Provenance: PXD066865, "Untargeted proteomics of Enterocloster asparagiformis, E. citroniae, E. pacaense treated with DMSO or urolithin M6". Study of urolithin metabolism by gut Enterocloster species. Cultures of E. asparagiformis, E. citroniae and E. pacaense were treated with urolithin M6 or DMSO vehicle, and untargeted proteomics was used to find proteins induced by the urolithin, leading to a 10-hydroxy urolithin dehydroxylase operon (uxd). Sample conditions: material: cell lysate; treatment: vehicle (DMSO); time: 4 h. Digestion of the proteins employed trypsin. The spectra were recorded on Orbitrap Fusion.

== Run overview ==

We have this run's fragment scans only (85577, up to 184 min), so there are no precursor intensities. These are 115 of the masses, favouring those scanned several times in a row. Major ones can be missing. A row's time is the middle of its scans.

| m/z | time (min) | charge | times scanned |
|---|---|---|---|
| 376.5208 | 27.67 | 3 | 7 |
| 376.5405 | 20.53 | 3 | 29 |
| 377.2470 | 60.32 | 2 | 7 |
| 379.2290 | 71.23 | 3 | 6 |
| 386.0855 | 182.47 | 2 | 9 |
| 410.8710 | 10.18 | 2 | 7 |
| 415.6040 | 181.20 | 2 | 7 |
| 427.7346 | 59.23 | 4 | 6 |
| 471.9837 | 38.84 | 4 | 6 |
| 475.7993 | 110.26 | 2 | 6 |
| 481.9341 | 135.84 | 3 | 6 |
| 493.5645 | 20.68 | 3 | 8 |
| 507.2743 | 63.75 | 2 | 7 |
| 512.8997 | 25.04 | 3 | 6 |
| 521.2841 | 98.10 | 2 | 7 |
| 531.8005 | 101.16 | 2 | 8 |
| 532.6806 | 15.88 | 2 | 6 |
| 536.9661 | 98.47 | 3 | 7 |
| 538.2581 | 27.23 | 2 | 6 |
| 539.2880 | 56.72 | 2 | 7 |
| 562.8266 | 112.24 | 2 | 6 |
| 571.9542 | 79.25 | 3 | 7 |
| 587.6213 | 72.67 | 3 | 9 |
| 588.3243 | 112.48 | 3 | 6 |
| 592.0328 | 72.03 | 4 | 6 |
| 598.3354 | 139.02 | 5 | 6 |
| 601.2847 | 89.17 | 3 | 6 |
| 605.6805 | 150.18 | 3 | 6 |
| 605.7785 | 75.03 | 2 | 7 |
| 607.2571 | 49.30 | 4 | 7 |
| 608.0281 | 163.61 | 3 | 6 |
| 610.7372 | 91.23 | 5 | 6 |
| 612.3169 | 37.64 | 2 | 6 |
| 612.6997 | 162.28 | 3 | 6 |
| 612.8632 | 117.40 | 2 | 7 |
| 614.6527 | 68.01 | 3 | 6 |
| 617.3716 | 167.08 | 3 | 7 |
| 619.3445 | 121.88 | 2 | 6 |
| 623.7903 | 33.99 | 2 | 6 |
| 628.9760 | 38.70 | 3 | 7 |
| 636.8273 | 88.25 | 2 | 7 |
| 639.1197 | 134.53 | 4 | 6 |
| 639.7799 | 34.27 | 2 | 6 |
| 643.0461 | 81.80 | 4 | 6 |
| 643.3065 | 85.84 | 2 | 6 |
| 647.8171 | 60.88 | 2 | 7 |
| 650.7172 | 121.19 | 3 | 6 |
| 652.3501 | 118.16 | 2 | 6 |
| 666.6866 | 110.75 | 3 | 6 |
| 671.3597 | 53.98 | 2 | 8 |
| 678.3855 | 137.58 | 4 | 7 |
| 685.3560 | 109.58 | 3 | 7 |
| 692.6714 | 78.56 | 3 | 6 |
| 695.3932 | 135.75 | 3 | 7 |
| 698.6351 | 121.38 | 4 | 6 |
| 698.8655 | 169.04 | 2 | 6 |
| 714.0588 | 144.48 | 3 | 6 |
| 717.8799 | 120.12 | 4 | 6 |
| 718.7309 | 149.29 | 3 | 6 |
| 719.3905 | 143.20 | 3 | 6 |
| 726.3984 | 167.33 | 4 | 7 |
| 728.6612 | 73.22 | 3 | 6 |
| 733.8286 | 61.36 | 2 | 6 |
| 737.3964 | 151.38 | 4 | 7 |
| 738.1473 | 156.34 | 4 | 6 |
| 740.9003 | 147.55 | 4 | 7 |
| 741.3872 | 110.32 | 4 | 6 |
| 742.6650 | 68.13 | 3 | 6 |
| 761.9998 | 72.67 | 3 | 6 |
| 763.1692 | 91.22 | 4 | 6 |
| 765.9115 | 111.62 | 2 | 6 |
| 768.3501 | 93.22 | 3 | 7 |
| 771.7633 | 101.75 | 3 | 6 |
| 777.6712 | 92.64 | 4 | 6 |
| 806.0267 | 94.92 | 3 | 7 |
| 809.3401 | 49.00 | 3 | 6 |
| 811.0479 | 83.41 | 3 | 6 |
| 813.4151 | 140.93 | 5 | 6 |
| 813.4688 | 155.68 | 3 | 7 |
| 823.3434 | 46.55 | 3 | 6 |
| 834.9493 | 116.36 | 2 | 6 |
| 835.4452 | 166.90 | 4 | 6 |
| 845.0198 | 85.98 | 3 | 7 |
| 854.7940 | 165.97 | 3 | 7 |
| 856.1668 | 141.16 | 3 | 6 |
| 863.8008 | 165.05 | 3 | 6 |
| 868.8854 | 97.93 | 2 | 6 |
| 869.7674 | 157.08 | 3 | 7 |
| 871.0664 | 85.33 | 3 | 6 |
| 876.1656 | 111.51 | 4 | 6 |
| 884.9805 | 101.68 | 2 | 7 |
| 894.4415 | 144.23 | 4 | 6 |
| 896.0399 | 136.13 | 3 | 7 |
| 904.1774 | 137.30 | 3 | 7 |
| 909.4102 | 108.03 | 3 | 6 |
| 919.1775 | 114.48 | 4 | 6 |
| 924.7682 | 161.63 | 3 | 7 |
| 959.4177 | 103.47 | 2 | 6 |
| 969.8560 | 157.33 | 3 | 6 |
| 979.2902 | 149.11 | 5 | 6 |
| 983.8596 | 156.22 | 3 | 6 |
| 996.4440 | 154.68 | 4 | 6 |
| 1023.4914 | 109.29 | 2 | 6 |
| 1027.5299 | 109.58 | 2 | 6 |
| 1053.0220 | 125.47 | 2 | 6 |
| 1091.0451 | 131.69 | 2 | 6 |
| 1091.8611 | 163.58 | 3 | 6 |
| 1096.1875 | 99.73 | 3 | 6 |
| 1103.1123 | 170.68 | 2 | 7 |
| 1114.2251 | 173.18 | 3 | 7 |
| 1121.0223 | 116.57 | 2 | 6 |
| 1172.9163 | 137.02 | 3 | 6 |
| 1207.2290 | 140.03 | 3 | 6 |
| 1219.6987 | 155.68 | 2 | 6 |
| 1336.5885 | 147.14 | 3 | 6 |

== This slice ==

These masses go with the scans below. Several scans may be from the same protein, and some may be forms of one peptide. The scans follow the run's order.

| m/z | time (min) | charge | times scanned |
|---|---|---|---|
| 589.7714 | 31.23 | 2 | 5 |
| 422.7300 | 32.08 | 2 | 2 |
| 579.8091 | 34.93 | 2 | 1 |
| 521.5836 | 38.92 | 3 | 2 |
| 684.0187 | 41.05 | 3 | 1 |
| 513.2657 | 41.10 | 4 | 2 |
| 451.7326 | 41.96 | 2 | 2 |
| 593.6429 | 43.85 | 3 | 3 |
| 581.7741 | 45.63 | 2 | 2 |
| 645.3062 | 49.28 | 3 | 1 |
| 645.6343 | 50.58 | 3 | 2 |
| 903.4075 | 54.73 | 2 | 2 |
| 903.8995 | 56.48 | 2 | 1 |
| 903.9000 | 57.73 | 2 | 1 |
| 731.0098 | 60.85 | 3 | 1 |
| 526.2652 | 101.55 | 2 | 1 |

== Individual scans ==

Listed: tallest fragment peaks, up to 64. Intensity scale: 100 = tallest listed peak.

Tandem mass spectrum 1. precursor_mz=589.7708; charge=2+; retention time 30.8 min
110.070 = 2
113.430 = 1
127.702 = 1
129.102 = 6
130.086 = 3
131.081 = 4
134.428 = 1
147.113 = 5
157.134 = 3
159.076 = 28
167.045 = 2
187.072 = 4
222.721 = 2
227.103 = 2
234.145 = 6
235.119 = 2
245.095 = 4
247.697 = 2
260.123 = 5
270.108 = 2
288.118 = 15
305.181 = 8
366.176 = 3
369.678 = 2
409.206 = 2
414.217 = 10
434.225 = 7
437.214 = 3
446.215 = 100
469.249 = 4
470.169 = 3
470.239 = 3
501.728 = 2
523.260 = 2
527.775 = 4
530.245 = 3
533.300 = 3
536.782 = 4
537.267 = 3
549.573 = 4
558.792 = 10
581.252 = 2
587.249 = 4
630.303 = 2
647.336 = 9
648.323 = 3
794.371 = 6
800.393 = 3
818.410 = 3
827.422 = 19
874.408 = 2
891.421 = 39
Matched peaks:
147.113: y1+ +K
234.145: y2+ +S
305.181: y3+ +A
434.225: y4+ +E
533.300: y5+ +V
647.336: y6+ +N
794.371: y7+ +M[Oxidation]
891.421: y8+ +P
446.215: y8++
159.076: b2+ +TG
288.118: b3+ +E
129.102: y1-H2O+
130.086: y1-NH3+
630.303: y6-NH3+
827.422: y8-CH4SO+
874.408: y8-NH3+
414.217: y8-CH4SO++
437.214: y8-H2O++
501.728: y9-H2O++
530.245: y10-H2O++
270.108: b3-H2O+
131.081: a2+
260.123: a3+
581.252: precursor-NH3++
187.072: internal-GE
227.103: internal-EP
245.095: internal-PM[Oxidation]
587.249: internal-PM[Oxidation]NVE
Interpretation: TGEPM[Oxidation]NVEASK (secure)
From: DNA-binding protein HU (hup, C0DBJ4, [Clostridium] asparagiforme)

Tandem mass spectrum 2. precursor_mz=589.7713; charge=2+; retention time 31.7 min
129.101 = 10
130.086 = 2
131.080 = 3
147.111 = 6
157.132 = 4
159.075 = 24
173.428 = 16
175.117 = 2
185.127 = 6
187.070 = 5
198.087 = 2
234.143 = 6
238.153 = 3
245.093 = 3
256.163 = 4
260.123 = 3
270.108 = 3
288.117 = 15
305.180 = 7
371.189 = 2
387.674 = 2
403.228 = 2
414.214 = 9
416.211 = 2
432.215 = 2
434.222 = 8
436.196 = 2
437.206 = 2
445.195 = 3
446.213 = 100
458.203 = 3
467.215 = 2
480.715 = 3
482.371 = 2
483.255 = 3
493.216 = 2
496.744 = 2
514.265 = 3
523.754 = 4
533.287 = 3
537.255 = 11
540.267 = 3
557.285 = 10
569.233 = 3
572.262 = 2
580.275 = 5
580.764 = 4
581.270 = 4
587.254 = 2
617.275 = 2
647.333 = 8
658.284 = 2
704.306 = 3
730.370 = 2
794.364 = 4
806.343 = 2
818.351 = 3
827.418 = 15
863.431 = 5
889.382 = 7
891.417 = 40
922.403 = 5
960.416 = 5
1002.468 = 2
The same precursor as scan 1. Shared peaks include scan 1's y2+, y3+, y4+, y5+, y6+, y7+, y8+ and y8++.
Matched peaks:
147.111: y1+ +K
234.143: y2+ +S
305.180: y3+ +A
434.222: y4+ +E
533.287: y5+ +V
647.333: y6+ +N
794.364: y7+ +M[Oxidation]
891.417: y8+ +P
446.213: y8++
159.075: b2+ +TG
288.117: b3+ +E
129.101: y1-H2O+
130.086: y1-NH3+
416.211: y4-H2O+
730.370: y7-CH4SO+
827.418: y8-CH4SO+
414.214: y8-CH4SO++
437.206: y8-H2O++
270.108: b3-H2O+
131.080: a2+
260.123: a3+
580.764: precursor-H2O++
187.070: internal-GE
245.093: internal-PM[Oxidation]
458.203: internal-PM[Oxidation]NV
658.284: internal-PM[Oxidation]NVEA
581.270: precursor-H2O++ 13C
Interpretation: TGEPM[Oxidation]NVEASK (secure)
From: DNA-binding protein HU (hup, C0DBJ4, [Clostridium] asparagiforme)

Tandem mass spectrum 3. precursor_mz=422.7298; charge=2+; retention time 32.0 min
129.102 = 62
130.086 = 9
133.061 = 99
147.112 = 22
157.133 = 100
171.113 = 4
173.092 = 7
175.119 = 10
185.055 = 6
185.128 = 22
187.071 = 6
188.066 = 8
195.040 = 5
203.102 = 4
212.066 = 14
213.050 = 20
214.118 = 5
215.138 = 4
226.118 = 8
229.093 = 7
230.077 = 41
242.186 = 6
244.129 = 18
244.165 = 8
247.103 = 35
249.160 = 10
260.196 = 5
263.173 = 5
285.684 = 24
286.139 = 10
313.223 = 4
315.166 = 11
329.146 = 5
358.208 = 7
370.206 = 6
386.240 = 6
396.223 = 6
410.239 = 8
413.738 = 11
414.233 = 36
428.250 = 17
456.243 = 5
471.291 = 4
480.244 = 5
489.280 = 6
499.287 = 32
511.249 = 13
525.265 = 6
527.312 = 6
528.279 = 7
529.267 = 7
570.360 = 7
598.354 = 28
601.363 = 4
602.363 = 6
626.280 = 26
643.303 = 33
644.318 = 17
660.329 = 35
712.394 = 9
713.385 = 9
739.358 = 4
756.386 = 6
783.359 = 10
Matched peaks:
133.061: y1+ +N
247.103: y2+ +N
660.329: y6+
185.128: b2+ +AL
313.223: b3+ +K
428.250: b4+ +D
499.287: b5+ +A
598.354: b6+ +V
712.394: b7+ +N
229.093: y2-H2O+
230.077: y2-NH3+
329.146: y3-NH3+
643.303: y6-NH3+
756.386: y7-NH3+
410.239: b4-H2O+
157.133: a2+
471.291: a5+
570.360: a6+
171.113: internal-AV
187.071: internal-DA
214.118: internal-VN
242.186: internal-LK
244.129: internal-KD
286.139: internal-DAV
315.166: internal-KDA
414.233: internal-KDAV
Interpretation: ALKDAVNN (secure)
From: DNA-binding protein HU (hup, C0DBJ4, [Clostridium] asparagiforme)

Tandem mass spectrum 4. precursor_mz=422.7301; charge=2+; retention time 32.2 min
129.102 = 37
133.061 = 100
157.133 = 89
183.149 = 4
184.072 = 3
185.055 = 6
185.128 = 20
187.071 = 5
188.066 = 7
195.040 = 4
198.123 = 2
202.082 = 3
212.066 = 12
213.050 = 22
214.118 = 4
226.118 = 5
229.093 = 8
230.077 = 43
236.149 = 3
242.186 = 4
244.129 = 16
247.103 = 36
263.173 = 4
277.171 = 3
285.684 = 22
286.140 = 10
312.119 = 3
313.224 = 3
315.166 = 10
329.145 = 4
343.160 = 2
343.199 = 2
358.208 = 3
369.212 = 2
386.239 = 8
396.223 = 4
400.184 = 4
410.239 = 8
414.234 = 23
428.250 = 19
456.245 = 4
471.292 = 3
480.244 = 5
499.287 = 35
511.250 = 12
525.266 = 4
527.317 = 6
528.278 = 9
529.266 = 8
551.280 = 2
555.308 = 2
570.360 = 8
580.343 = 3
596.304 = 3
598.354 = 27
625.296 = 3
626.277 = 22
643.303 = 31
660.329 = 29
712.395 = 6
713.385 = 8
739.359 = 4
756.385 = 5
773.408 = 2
Same precursor as scan 3 and at about the same time. The peaks in common include scan 3's b3+, b4+, b5+, b6+, b7+, y1+, y2+ and y6+.
Matched peaks:
133.061: y1+ +N
247.103: y2+ +N
660.329: y6+
773.408: y7+ +L
185.128: b2+ +AL
313.224: b3+ +K
428.250: b4+ +D
499.287: b5+ +A
598.354: b6+ +V
712.395: b7+ +N
229.093: y2-H2O+
230.077: y2-NH3+
329.145: y3-NH3+
400.184: y4-NH3+
643.303: y6-NH3+
756.385: y7-NH3+
410.239: b4-H2O+
580.343: b6-H2O+
157.133: a2+
471.292: a5+
570.360: a6+
187.071: internal-DA
214.118: internal-VN
242.186: internal-LK
244.129: internal-KD
286.140: internal-DAV
315.166: internal-KDA
414.234: internal-KDAV
Interpretation: ALKDAVNN (secure)
From: DNA-binding protein HU (hup, C0DBJ4, [Clostridium] asparagiforme)

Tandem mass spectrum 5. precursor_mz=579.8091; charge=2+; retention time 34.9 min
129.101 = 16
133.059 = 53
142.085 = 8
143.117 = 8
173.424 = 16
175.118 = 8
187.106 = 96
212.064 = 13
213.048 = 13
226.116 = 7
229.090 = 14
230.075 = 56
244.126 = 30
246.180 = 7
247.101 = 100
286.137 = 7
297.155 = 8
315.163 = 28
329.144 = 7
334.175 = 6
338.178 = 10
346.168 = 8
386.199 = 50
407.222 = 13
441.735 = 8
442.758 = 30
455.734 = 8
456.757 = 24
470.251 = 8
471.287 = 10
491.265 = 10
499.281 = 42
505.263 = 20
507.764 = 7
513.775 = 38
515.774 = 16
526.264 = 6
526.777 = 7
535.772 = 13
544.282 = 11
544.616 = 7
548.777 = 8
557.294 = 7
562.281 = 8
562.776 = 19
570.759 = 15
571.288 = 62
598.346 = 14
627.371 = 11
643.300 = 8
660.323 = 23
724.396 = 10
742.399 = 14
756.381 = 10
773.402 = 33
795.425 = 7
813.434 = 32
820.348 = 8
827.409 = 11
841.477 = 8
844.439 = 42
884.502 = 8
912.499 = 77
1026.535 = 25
Compared with scan 4, this peptide measures about 314.16 Da heavier. Recurring here: that scan's y1+, y2+, y6+ and y7+. Moved by the same mass: that scan's b2+ to 499.281 (b5+ here), b3+ to 627.371 (b6+ here), b4+ to 742.399 (b7+ here), b5+ to 813.434 (b8+ here), b6+ to 912.499 (b9+ here).
Matched peaks:
133.059: y1+ +N
247.101: y2+ +N
346.168: y3+ +V
660.323: y6+ +KDA
773.402: y7+ +L
844.439: y8+ +A
515.774: y9++ +K[Carboxymethyl]
544.282: y10++ +G
315.163: b3+ +AGK[Carboxymethyl]
386.199: b4+ +A
499.281: b5+ +L
627.371: b6+ +K
742.399: b7+ +D
813.434: b8+ +A
407.222: b8++
912.499: b9+ +V
456.757: b9++
1026.535: b10+ +N
513.775: b10++
229.090: y2-H2O+
230.075: y2-NH3+
329.144: y3-NH3+
643.300: y6-NH3+
756.381: y7-NH3+
827.409: y8-NH3+
535.772: y10-NH3++
297.155: b3-H2O+
724.396: b7-H2O+
795.425: b8-H2O+
505.263: b10-NH3++
471.287: a5+
884.502: a9+
571.288: precursor-NH3++
244.126: internal-GK[Carboxymethyl]
286.137: internal-DAV
Interpretation: AGK[Carboxymethyl]ALKDAVNN (favoured)
From: DNA-binding protein HU (hup, C0DBJ4, [Clostridium] asparagiforme), if the peptide is right

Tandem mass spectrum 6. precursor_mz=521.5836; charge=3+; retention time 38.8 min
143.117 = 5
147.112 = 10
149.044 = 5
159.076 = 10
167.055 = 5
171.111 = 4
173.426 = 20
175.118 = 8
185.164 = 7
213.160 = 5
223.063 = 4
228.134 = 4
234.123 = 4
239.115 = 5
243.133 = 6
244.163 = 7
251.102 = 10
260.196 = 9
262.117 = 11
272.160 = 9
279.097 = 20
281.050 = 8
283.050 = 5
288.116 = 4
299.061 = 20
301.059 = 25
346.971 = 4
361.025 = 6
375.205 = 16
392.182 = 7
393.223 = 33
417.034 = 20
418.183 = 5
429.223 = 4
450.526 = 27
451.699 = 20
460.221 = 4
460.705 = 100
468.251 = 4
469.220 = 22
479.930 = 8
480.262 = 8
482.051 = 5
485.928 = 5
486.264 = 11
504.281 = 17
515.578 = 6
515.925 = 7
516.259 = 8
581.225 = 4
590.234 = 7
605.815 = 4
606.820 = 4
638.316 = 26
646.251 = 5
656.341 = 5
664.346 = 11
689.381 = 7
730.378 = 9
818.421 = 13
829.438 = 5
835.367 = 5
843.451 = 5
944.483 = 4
Matched peaks:
147.112: y1+ +K
244.163: y2+ +P
689.381: y6+
818.421: y7+ +E
638.316: y11++
159.076: b2+ +TG
288.116: b3+ +E
646.251: b6+ +PM[Oxidation]N
515.578: precursor-H2O+++
Interpretation: TGEPM[Oxidation]NVEASK[Carboxymethyl]TPK (outside chance)
From: DNA-binding protein HU (hup, C0DBJ4, [Clostridium] asparagiforme), if the peptide is right

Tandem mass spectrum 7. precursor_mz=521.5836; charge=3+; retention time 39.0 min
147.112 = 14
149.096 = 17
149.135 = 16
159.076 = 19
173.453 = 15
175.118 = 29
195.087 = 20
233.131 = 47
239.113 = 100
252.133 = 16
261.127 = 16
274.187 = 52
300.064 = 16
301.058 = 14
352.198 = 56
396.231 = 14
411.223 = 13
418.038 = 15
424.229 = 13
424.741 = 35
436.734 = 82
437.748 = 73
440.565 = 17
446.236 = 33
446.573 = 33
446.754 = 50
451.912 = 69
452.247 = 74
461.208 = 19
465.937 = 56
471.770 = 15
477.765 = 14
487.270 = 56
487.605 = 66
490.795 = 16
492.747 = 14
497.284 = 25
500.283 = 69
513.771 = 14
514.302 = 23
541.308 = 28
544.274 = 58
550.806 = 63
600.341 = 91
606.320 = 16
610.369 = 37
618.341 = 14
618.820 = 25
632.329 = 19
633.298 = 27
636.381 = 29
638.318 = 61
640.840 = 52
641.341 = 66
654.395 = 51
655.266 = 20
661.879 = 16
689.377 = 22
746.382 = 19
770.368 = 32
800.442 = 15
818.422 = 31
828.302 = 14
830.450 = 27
Matched peaks:
147.112: y1+ +K
618.341: y5+
689.377: y6+ +A
818.422: y7+ +E
638.318: y11++
159.076: b2+ +TG
Interpretation: TGEPM[Oxidation]NVEASK[Carboxymethyl]TPK (outside chance)
From: DNA-binding protein HU (hup, C0DBJ4, [Clostridium] asparagiforme), if the peptide is right

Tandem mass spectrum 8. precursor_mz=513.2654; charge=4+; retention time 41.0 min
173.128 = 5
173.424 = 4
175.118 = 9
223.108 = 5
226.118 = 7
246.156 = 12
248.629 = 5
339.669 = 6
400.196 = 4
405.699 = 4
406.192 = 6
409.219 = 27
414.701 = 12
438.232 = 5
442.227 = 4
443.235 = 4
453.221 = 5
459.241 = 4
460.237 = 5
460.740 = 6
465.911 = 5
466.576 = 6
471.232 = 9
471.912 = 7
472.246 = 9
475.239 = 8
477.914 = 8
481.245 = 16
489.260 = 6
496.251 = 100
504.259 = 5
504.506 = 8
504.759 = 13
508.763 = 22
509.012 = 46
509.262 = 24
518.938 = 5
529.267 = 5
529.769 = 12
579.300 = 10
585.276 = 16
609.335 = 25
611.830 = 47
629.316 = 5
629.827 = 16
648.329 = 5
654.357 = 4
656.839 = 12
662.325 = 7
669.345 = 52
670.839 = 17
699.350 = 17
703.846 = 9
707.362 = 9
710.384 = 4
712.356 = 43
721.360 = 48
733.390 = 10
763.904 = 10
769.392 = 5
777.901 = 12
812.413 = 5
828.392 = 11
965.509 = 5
Matched peaks:
175.118: y1+ +R
246.156: y2+ +A
409.219: y3+ +Y
496.251: y4+ +S
248.629: y4++
609.335: y5+ +L
710.384: y6+ +T
965.509: y9+ +PSA
611.830: y11++ +TR
669.345: y12++ +D
733.390: y13++ +K
489.260: y13+++
400.196: b3+ +ERN
471.232: b4+ +A
585.276: b5+ +N
828.392: b7+ +KD
414.701: b7++
670.839: b12++
721.360: b13++ +T
481.245: b13+++
777.901: b14++ +L
518.938: b14+++
453.221: b4-H2O+
405.699: b7-H2O++
406.192: b7-NH3++
662.325: b12-NH3++
712.356: b13-H2O++
769.392: b14-NH3++
812.413: b15-H2O++
443.235: a4+
508.763: precursor-H2O++++
509.012: precursor-NH3++++
509.262: precursor-NH3++++ 13C
Interpretation: ERNANKDTRPSATLSYAR (secure)
From: Large ribosomal subunit protein uL22 (rplV, A0A3E2V8W1, Enterocloster citroniae)

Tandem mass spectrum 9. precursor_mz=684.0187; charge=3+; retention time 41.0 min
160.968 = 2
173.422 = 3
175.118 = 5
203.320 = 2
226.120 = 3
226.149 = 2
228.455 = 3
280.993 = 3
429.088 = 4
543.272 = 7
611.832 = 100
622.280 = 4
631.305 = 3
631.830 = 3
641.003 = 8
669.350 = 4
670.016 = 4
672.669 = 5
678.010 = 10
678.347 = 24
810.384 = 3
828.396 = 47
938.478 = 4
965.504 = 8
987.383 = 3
Same neutral mass as scan 8, in a different charge state and at about the same time. The peaks in common include scan 8's b7+, y1+, y9+, y11++ and y12++.
Matched peaks:
175.118: y1+ +R
965.504: y9+
611.832: y11++ +TR
669.350: y12++ +D
641.003: y17+++
828.396: b7+
543.272: b9++ +TR
938.478: b17++
810.384: b7-H2O+
678.010: precursor-H2O+++
678.347: precursor-NH3+++
Interpretation: ERNANKDTRPSATLSYAR (uncertain)
From: Large ribosomal subunit protein uL22 (rplV, A0A3E2V8W1, Enterocloster citroniae), if the peptide is right

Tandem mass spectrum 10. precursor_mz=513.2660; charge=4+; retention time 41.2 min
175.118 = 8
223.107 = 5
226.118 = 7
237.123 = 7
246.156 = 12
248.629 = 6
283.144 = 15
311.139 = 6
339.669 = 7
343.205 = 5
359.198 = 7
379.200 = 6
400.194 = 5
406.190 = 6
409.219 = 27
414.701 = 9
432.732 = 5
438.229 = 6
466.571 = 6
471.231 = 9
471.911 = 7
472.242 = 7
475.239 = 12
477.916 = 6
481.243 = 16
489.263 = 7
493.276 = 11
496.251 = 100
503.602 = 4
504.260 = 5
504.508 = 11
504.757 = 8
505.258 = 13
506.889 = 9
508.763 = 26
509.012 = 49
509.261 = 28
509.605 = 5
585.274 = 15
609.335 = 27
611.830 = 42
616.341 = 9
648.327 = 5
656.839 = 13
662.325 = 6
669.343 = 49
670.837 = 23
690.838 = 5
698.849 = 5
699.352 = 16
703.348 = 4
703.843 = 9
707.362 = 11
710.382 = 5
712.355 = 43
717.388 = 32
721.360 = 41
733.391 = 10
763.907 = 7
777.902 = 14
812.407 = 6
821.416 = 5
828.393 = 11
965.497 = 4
Same precursor as scan 8 and at about the same time. The peaks in common include scan 8's y4++, y5+, y6+, y9+, y11++, y12++, y13++ and y13+++.
Matched peaks:
175.118: y1+ +R
246.156: y2+ +A
409.219: y3+ +Y
496.251: y4+ +S
248.629: y4++
609.335: y5+ +L
710.382: y6+ +T
965.497: y9+ +PSA
611.830: y11++ +TR
669.343: y12++ +D
733.391: y13++ +K
489.263: y13+++
400.194: b3+ +ERN
471.231: b4+ +A
585.274: b5+ +N
828.393: b7+ +KD
414.701: b7++
670.837: b12++
721.360: b13++ +T
481.243: b13+++
777.902: b14++ +L
821.416: b15++ +S
406.190: b7-NH3++
662.325: b12-NH3++
712.355: b13-H2O++
812.407: b15-H2O++
508.763: precursor-H2O++++
509.012: precursor-NH3++++
509.261: precursor-NH3++++ 13C
Interpretation: ERNANKDTRPSATLSYAR (secure)
From: Large ribosomal subunit protein uL22 (rplV, A0A3E2V8W1, Enterocloster citroniae)

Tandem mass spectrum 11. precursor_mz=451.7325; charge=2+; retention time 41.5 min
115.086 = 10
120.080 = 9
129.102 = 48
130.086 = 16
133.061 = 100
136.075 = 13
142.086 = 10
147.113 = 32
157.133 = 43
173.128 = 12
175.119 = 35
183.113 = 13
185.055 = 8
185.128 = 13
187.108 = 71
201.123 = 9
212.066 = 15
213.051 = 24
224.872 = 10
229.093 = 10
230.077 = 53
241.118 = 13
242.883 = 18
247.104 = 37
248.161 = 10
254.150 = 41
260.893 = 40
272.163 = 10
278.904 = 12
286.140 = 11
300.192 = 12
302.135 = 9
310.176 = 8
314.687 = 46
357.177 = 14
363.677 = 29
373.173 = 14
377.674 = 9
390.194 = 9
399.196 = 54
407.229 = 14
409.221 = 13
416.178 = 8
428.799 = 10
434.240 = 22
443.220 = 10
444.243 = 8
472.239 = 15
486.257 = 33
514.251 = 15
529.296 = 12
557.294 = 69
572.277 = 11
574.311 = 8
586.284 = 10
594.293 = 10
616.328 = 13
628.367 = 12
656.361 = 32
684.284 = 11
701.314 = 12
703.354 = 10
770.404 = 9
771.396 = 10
Compared with scan 4, the neutral mass is about 58.00 Da heavier. Recurring here: scan 4's b2+, y1+ and y2+. Moved by the same mass: scan 4's b4+ to 486.257, b5+ to 557.294, b6+ to 656.361, b7+ to 770.404.
Matched peaks:
133.061: y1+ +N
247.104: y2+ +N
185.128: b2+ +AL
486.257: b4+ +K[Carboxymethyl]D
557.294: b5+ +A
656.361: b6+ +V
770.404: b7+ +N
229.093: y2-H2O+
230.077: y2-NH3+
399.196: y4-H2O+
701.314: y6-NH3+
157.133: a2+
529.296: a5+
628.367: a6+
443.220: precursor-NH3++
286.140: internal-DAV
373.173: internal-K[Carboxymethyl]DA
472.239: internal-K[Carboxymethyl]DAV
Interpretation: ALK[Carboxymethyl]DAVNN (favoured)
From: DNA-binding protein HU (hup, C0DBJ4, [Clostridium] asparagiforme), if the peptide is right

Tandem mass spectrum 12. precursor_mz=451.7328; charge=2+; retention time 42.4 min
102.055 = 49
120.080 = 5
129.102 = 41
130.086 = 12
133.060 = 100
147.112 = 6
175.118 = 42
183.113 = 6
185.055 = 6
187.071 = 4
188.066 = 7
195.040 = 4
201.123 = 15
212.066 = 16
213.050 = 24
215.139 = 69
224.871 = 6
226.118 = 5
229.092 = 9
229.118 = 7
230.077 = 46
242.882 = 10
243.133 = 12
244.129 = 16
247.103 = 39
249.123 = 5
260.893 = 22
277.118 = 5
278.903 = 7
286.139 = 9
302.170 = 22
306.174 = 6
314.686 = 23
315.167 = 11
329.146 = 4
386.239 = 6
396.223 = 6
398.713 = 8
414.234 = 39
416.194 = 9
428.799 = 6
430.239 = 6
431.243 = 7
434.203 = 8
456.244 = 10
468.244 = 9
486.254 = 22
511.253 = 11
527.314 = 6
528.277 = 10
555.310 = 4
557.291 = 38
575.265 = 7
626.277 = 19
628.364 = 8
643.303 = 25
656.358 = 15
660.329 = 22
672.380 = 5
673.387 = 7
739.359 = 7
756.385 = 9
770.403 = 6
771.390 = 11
Matched peaks: none made
Interpretation: no confident match

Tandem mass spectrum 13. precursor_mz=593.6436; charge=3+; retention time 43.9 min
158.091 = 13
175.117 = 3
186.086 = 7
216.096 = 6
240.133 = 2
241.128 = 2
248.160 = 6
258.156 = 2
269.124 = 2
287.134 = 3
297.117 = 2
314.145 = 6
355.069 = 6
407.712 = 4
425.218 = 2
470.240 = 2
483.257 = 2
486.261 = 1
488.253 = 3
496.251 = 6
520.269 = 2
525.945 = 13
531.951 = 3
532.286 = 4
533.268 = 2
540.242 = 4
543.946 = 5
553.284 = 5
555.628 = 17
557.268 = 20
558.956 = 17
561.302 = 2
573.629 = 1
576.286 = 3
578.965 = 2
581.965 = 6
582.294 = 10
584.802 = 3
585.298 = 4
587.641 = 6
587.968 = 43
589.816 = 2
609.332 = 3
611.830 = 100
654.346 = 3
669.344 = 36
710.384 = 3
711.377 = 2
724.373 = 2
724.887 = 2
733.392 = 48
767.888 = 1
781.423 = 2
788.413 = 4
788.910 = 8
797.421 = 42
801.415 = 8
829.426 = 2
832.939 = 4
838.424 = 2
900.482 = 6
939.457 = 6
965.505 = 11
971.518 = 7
Matched peaks:
175.117: y1+ +R
496.251: y4+ +SYA
609.332: y5+ +L
710.384: y6+ +T
781.423: y7+ +A
965.505: y9+ +PS
483.257: y9++
561.302: y10++ +R
611.830: y11++ +T
669.344: y12++ +D
733.392: y13++ +K
797.421: y14++ +Q
531.951: y14+++
832.939: y15++ +A
555.628: y15+++
186.086: b2+ +NA
314.145: b3+ +Q
557.268: b5+ +KD
407.712: b7++ +TR
788.413: y14-H2O++
788.910: y14-NH3++
297.117: b3-NH3+
425.218: b4-NH3+
540.242: b5-NH3+
158.091: a2+
587.641: precursor-H2O+++
587.968: precursor-NH3+++
258.156: internal-TR
532.286: y14+++ 13C
Interpretation: NAQKDTRPSATLSYAR (secure)
From: a variant or close relative of Large ribosomal subunit protein uL22 (rplV, A0A3E2V8W1, Enterocloster citroniae)

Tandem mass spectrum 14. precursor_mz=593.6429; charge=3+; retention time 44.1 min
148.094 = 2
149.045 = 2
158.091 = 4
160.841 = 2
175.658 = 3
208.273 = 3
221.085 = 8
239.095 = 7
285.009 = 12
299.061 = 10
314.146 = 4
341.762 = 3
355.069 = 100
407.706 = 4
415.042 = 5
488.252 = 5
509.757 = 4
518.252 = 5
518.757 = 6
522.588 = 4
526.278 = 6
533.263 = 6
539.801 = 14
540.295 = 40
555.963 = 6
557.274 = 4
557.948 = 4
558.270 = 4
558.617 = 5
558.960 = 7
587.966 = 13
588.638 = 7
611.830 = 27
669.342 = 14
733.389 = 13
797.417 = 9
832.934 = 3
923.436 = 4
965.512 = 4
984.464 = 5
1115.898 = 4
The same precursor as scan 13 and at about the same time. Recurring here: scan 13's b5+, b7++, y9+, y11++, y12++, y13++, y14++ and y15++.
Matched peaks:
965.512: y9+
611.830: y11++ +TR
669.342: y12++ +D
733.389: y13++ +K
797.417: y14++ +Q
832.934: y15++ +A
314.146: b3+ +NAQ
557.274: b5+ +KD
407.706: b7++ +TR
158.091: a2+
587.966: precursor-NH3+++
Interpretation: NAQKDTRPSATLSYAR (probable)
From: a variant or close relative of Large ribosomal subunit protein uL22 (rplV, A0A3E2V8W1, Enterocloster citroniae)

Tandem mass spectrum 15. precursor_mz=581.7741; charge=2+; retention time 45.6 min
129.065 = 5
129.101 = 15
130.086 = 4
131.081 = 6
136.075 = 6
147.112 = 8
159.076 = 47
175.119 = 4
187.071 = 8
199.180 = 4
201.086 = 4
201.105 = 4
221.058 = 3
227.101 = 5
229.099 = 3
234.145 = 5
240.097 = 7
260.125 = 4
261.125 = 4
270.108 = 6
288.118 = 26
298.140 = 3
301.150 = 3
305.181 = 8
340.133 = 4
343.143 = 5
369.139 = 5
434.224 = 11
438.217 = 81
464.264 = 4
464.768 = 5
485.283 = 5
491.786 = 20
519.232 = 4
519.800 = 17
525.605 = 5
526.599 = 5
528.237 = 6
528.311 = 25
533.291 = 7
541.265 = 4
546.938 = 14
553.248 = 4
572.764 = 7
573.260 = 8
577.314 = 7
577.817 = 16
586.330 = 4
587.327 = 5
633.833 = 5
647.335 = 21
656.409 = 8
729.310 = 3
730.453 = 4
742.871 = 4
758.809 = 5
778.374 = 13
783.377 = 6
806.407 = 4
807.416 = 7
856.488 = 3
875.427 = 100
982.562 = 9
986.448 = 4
Against scan 1, this peptide measures about 15.99 Da lighter. Shared peaks include that scan's b2+, b3+, y1+, y2+, y3+, y4+, y5+ and y6+. Moved by the same mass, divided by the ion's charge: that scan's y7+ to 778.374, y8+ to 875.427, y8++ to 438.217.
Matched peaks:
147.112: y1+ +K
234.145: y2+ +S
305.181: y3+ +A
434.224: y4+ +E
533.291: y5+ +V
647.335: y6+ +N
778.374: y7+ +M
875.427: y8+ +P
438.217: y8++
159.076: b2+ +TG
288.118: b3+ +E
129.101: y1-H2O+
130.086: y1-NH3+
270.108: b3-H2O+
131.081: a2+
260.125: a3+
572.764: precursor-H2O++
573.260: precursor-NH3++
187.071: internal-GE
201.086: internal-EA
201.105: internal-PM-CO
227.101: internal-EP
229.099: internal-PM
343.143: internal-PMN
Interpretation: TGEPMNVEASK (secure)
From: DNA-binding protein HU (hup, C0DBJ4, [Clostridium] asparagiforme)

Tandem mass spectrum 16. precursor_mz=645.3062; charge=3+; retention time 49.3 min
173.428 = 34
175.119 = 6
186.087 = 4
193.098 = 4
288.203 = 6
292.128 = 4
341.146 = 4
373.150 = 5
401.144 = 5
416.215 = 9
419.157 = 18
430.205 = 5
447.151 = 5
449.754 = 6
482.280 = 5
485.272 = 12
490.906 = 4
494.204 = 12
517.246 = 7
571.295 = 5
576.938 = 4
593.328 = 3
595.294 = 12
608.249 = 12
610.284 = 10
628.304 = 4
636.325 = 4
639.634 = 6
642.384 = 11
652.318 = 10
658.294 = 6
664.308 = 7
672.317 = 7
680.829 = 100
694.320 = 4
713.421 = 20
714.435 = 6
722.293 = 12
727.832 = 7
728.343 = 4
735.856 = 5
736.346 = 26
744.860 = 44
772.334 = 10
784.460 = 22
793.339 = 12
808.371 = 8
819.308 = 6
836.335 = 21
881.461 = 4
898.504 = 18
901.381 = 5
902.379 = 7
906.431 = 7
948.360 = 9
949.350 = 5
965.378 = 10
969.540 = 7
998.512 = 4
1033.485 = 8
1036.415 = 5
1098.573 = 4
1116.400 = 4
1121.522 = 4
Matched peaks:
175.119: y1+ +R
494.204: y4+ +GM[Oxidation]D
608.249: y5+ +N
722.293: y6+ +N
836.335: y7+ +N
965.378: y8+ +E
1036.415: y9+ +A
642.384: b6+
713.421: b7+ +A
784.460: b8+ +A
898.504: b9+ +N
449.754: b9++
969.540: b10+ +A
485.272: b10++
1098.573: b11+ +E
430.205: y4-CH4SO+
658.294: y6-CH4SO+
772.334: y7-CH4SO+
819.308: y7-NH3+
901.381: y8-CH4SO+
948.360: y8-NH3+
639.634: precursor-NH3+++
Interpretation: KLLESAAANAENNNGM[Oxidation]DR (secure)
From: a variant or close relative of Large ribosomal subunit protein uL22 (rplV, A0A3E2V8W1, Enterocloster citroniae)

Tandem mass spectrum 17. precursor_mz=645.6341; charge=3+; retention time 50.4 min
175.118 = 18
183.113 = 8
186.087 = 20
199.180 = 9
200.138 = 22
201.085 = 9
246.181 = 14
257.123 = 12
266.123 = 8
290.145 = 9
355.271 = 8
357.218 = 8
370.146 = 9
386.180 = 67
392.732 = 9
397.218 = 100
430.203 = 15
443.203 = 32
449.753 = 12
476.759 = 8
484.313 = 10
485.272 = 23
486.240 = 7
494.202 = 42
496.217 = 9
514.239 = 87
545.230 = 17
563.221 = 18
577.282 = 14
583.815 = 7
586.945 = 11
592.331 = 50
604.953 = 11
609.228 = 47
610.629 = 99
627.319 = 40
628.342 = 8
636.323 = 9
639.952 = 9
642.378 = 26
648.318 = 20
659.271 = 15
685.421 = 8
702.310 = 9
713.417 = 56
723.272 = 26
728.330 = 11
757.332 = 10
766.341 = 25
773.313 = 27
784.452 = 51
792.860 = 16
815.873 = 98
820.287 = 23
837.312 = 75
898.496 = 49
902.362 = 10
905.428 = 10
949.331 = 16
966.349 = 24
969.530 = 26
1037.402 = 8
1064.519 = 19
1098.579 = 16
Relative to scan 16, the neutral mass is about 0.98 Da heavier. Shared peaks include that scan's b8+, b9+, b9++, b10+, b10++, b11+, y1+ and y4+. Shifted by that mass: scan 16's y5+ to 609.228, y6+ to 723.272, y7+ to 837.312, y8+ to 966.349, y9+ to 1037.402.
Matched peaks:
175.118: y1+ +R
290.145: y2+ +D
494.202: y4+ +GM[Oxidation]
609.228: y5+ +N[Deamidated]
723.272: y6+ +N
837.312: y7+ +N
966.349: y8+ +E
1037.402: y9+ +A
355.271: b3+ +KLL
484.313: b4+ +E
642.378: b6+ +SA
713.417: b7+ +A
357.218: b7++
784.452: b8+ +A
392.732: b8++
898.496: b9+ +N
449.753: b9++
969.530: b10+ +A
485.272: b10++
1098.579: b11+ +E
430.203: y4-CH4SO+
545.230: y5-CH4SO+
659.271: y6-CH4SO+
773.313: y7-CH4SO+
820.287: y7-NH3+
902.362: y8-CH4SO+
949.331: y8-NH3+
476.759: b10-NH3++
685.421: a7+
639.952: precursor-NH3+++
257.123: internal-AAN
Interpretation: KLLESAAANAENNN[Deamidated]GM[Oxidation]DR (secure)
From: a variant or close relative of Large ribosomal subunit protein uL22 (rplV, A0A3E2V8W1, Enterocloster citroniae)

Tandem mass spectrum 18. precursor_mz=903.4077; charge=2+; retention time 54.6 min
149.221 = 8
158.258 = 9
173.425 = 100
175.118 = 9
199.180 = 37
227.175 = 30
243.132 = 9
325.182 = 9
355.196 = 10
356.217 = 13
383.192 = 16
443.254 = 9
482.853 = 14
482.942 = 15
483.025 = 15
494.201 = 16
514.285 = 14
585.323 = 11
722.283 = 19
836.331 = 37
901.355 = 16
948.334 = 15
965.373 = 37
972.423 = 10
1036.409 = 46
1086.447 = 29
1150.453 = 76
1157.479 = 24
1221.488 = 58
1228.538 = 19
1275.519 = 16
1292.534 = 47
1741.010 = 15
Relative to scan 16, this peptide measures about 128.10 Da lighter. Recurring here: that scan's y1+, y4+, y6+, y7+, y8+ and y9+. Moved by the same mass: that scan's b6+ to 514.285 (b5+ here), b7+ to 585.323 (b6+ here).
Matched peaks:
175.118: y1+ +R
494.201: y4+ +GM[Oxidation]D
722.283: y6+ +NN
836.331: y7+ +N
965.373: y8+ +E
1036.409: y9+ +A
1150.453: y10+ +N
1221.488: y11+ +A
1292.534: y12+ +A
227.175: b2+ +LL
356.217: b3+ +E
443.254: b4+ +S
514.285: b5+ +A
585.323: b6+ +A
1086.447: y10-CH4SO+
199.180: a2+
243.132: internal-LE
Interpretation: LLESAAANAENNNGM[Oxidation]DR (secure)
From: a variant or close relative of Large ribosomal subunit protein uL22 (rplV, A0A3E2V8W1, Enterocloster citroniae)

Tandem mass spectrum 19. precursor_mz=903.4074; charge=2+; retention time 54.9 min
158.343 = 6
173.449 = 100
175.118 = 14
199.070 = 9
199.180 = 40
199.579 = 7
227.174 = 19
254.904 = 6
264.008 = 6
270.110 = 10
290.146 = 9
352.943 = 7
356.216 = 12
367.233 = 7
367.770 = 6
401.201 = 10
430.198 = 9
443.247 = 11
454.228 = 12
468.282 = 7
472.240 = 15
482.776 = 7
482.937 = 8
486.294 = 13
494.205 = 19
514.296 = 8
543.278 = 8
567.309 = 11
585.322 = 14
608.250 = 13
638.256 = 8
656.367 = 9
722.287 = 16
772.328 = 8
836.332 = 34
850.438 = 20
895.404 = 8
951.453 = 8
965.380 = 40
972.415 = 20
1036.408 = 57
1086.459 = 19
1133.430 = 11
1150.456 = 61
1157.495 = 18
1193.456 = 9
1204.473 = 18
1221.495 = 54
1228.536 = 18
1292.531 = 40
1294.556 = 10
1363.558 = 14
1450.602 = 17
The same precursor as scan 18 and at about the same time. Shared peaks include scan 18's y4+, y6+, y7+, y8+, y9+, y10+, y11+ and y12+.
Matched peaks:
175.118: y1+ +R
290.146: y2+ +D
494.205: y4+ +GM[Oxidation]
608.250: y5+ +N
722.287: y6+ +N
836.332: y7+ +N
965.380: y8+ +E
1036.408: y9+ +A
1150.456: y10+ +N
1221.495: y11+ +A
1292.531: y12+ +A
1363.558: y13+ +A
1450.602: y14+ +S
227.174: b2+ +LL
356.216: b3+ +E
443.247: b4+ +S
514.296: b5+ +A
585.322: b6+ +A
656.367: b7+ +A
972.415: y9-CH4SO+
1086.459: y10-CH4SO+
1133.430: y10-NH3+
1157.495: y11-CH4SO+
1204.473: y11-NH3+
1228.536: y12-CH4SO+
638.256: y12-NH3++
567.309: b6-H2O+
199.180: a2+
486.294: a5+
401.201: internal-LESA
Interpretation: LLESAAANAENNNGM[Oxidation]DR (secure)
From: a variant or close relative of Large ribosomal subunit protein uL22 (rplV, A0A3E2V8W1, Enterocloster citroniae)

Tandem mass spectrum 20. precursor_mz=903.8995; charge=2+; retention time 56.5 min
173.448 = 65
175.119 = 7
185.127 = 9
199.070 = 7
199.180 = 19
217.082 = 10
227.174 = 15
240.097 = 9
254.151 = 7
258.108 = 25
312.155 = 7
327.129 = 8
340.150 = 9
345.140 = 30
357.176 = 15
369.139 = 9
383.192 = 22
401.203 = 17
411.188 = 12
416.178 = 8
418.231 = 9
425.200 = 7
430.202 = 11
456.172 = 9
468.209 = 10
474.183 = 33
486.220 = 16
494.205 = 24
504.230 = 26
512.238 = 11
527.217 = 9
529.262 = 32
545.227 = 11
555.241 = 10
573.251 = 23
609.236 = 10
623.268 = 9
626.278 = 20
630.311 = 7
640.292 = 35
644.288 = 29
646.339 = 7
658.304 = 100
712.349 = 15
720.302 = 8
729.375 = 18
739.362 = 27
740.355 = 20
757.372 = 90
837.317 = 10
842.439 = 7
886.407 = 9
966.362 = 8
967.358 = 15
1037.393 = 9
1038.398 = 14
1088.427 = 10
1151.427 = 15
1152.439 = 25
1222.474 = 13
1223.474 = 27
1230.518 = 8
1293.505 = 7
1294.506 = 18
Against scan 18, the neutral mass is about 0.98 Da heavier. The peaks in common include scan 18's b2+, y1+ and y4+. Shifted by that mass: that scan's y7+ to 837.317, y8+ to 966.362, y9+ to 1037.393, y10+ to 1151.427, y11+ to 1222.474.
Matched peaks:
175.119: y1+ +R
494.205: y4+ +GM[Oxidation]D
609.236: y5+ +N[Deamidated]
837.317: y7+ +NN
966.362: y8+ +E
1037.393: y9+ +A
1151.427: y10+ +N
1222.474: y11+ +A
1293.505: y12+ +A
227.174: b2+ +LL
430.202: y4-CH4SO+
199.180: a2+
Interpretation: LLESAAANAENNN[Deamidated]GM[Oxidation]DR (probable)
From: a variant or close relative of Large ribosomal subunit protein uL22 (rplV, A0A3E2V8W1, Enterocloster citroniae)

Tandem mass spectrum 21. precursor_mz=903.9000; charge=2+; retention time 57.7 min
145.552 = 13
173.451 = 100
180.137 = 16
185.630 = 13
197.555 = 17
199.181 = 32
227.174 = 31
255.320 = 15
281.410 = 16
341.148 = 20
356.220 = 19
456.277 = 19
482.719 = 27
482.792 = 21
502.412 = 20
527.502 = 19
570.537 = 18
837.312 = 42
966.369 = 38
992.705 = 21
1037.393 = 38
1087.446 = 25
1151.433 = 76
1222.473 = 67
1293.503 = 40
The same precursor as scan 20. Shared peaks include that scan's b2+, y7+, y9+, y10+, y11+ and y12+.
Matched peaks:
837.312: y7+
1037.393: y9+ +AE
1151.433: y10+ +N
1222.473: y11+ +A
1293.503: y12+ +A
227.174: b2+ +LL
356.220: b3+ +E
199.181: a2+
Interpretation: LLESAAANAENNN[Deamidated]GM[Oxidation]DR (favoured) or LLESAAANAENN[Deamidated]NGM[Oxidation]DR (outside chance) or LLESAAANAEN[Deamidated]NNGM[Oxidation]DR (outside chance)
From: a variant or close relative of Large ribosomal subunit protein uL22 (rplV, A0A3E2V8W1, Enterocloster citroniae)

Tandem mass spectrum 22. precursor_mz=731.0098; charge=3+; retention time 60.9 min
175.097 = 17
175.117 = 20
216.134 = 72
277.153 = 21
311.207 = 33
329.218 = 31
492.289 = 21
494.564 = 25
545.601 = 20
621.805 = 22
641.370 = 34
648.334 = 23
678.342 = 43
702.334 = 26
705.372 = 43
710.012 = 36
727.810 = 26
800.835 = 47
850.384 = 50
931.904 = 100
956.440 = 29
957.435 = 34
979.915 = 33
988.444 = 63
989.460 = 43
Matched peaks:
175.117: y1+ +R
705.372: y6+
800.835: y13++
850.384: y14++ +V
931.904: y15++ +Y
988.444: y16++ +L
216.134: b2+ +SK
329.218: b3+ +L
492.289: b4+ +Y
641.370: y6-CH4SO+
727.810: y12-NH3++
956.440: y16-CH4SO++
979.915: y16-NH3++
311.207: b3-H2O+
277.153: internal-LY
Interpretation: SKLYVEEC[+58.0055]YANQGPTM[+15.9949]KR (probable)
From: a variant or close relative of Large ribosomal subunit protein uL22 (rplV, A0A3E2V8W1, Enterocloster citroniae)

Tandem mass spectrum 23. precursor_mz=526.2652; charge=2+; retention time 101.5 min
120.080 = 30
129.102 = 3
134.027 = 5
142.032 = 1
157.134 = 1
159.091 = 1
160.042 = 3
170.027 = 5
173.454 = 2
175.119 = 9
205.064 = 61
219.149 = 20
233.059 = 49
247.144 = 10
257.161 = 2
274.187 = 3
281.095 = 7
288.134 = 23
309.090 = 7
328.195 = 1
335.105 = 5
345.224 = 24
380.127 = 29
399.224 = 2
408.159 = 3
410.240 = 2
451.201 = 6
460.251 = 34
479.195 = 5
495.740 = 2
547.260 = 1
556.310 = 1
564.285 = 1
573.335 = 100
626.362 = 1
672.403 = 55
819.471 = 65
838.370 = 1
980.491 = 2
Matched peaks:
175.119: y1+ +R
274.187: y2+ +V
345.224: y3+ +A
460.251: y4+ +D
573.335: y5+ +L
672.403: y6+ +V
819.471: y7+ +F
410.240: y7++
980.491: y8+ +C[+58.0055]
233.059: b2+ +AC[+58.0055]
380.127: b3+ +F
479.195: b4+ +V
257.161: y2-NH3+
328.195: y3-NH3+
556.310: y5-NH3+
205.064: a2+
451.201: a4+
219.149: internal-FV-CO
247.144: internal-FV
281.095: internal-C[+58.0055]F-CO
309.090: internal-C[+58.0055]F
399.224: internal-VLDA
408.159: internal-C[+58.0055]FV
120.080: immonium F
Interpretation: AC[+58.0055]FVLDAVR (probable)
From: a variant or close relative of Large ribosomal subunit protein uL22 (rplV, A0A3E2V8W1, Enterocloster citroniae)

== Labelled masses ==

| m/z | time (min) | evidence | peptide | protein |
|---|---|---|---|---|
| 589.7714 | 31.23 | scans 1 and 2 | TGEPM[Oxidation]NVEASK | hup |
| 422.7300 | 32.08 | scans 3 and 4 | ALKDAVNN | hup |
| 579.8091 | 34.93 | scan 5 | AGK[Carboxymethyl]ALKDAVNN (uncertain) | hup, if the peptide is right |
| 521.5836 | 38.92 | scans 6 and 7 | TGEPM[Oxidation]NVEASK[Carboxymethyl]TPK (only a guess) | hup, if the peptide is right |
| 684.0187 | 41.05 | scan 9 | ERNANKDTRPSATLSYAR (uncertain) | rplV, if the peptide is right |
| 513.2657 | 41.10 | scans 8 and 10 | ERNANKDTRPSATLSYAR | rplV |
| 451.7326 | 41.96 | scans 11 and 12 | ALK[Carboxymethyl]DAVNN (uncertain) | hup, if the peptide is right |
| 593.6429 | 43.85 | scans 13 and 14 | NAQKDTRPSATLSYAR | a variant or close relative of rplV |
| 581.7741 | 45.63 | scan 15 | TGEPMNVEASK | hup |
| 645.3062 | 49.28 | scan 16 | KLLESAAANAENNNGM[Oxidation]DR | a variant or close relative of rplV |
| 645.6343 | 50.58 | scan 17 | KLLESAAANAENNN[Deamidated]GM[Oxidation]DR | a variant or close relative of rplV |
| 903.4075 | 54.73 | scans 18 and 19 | LLESAAANAENNNGM[Oxidation]DR | a variant or close relative of rplV |
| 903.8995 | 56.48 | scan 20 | LLESAAANAENNN[Deamidated]GM[Oxidation]DR | a variant or close relative of rplV |
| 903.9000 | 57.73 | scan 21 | LLESAAANAENNN[Deamidated]GM[Oxidation]DR (site uncertain) | a variant or close relative of rplV |
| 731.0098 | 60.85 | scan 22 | SKLYVEEC[+58.0055]YANQGPTM[+15.9949]KR | a variant or close relative of rplV |
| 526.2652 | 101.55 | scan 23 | AC[+58.0055]FVLDAVR | a variant or close relative of rplV |

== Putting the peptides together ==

- Scans 1, 2, 3, 4 and 15: 2 peptides of DNA-binding protein HU (hup, C0DBJ4, [Clostridium] asparagiforme). These scans cover residues 65-75 and 84-91 of its 91 residues. Scans 5, 6, 7 and 11 may belong here too.
- Scans 8, 10, 13, 14, 16, 17, 18, 19, 20, 21, 22 and 23: 6 peptides of Large ribosomal subunit protein uL22 (rplV, A0A3E2V8W1, Enterocloster citroniae) or of its close relatives. Scan 9 may belong here too.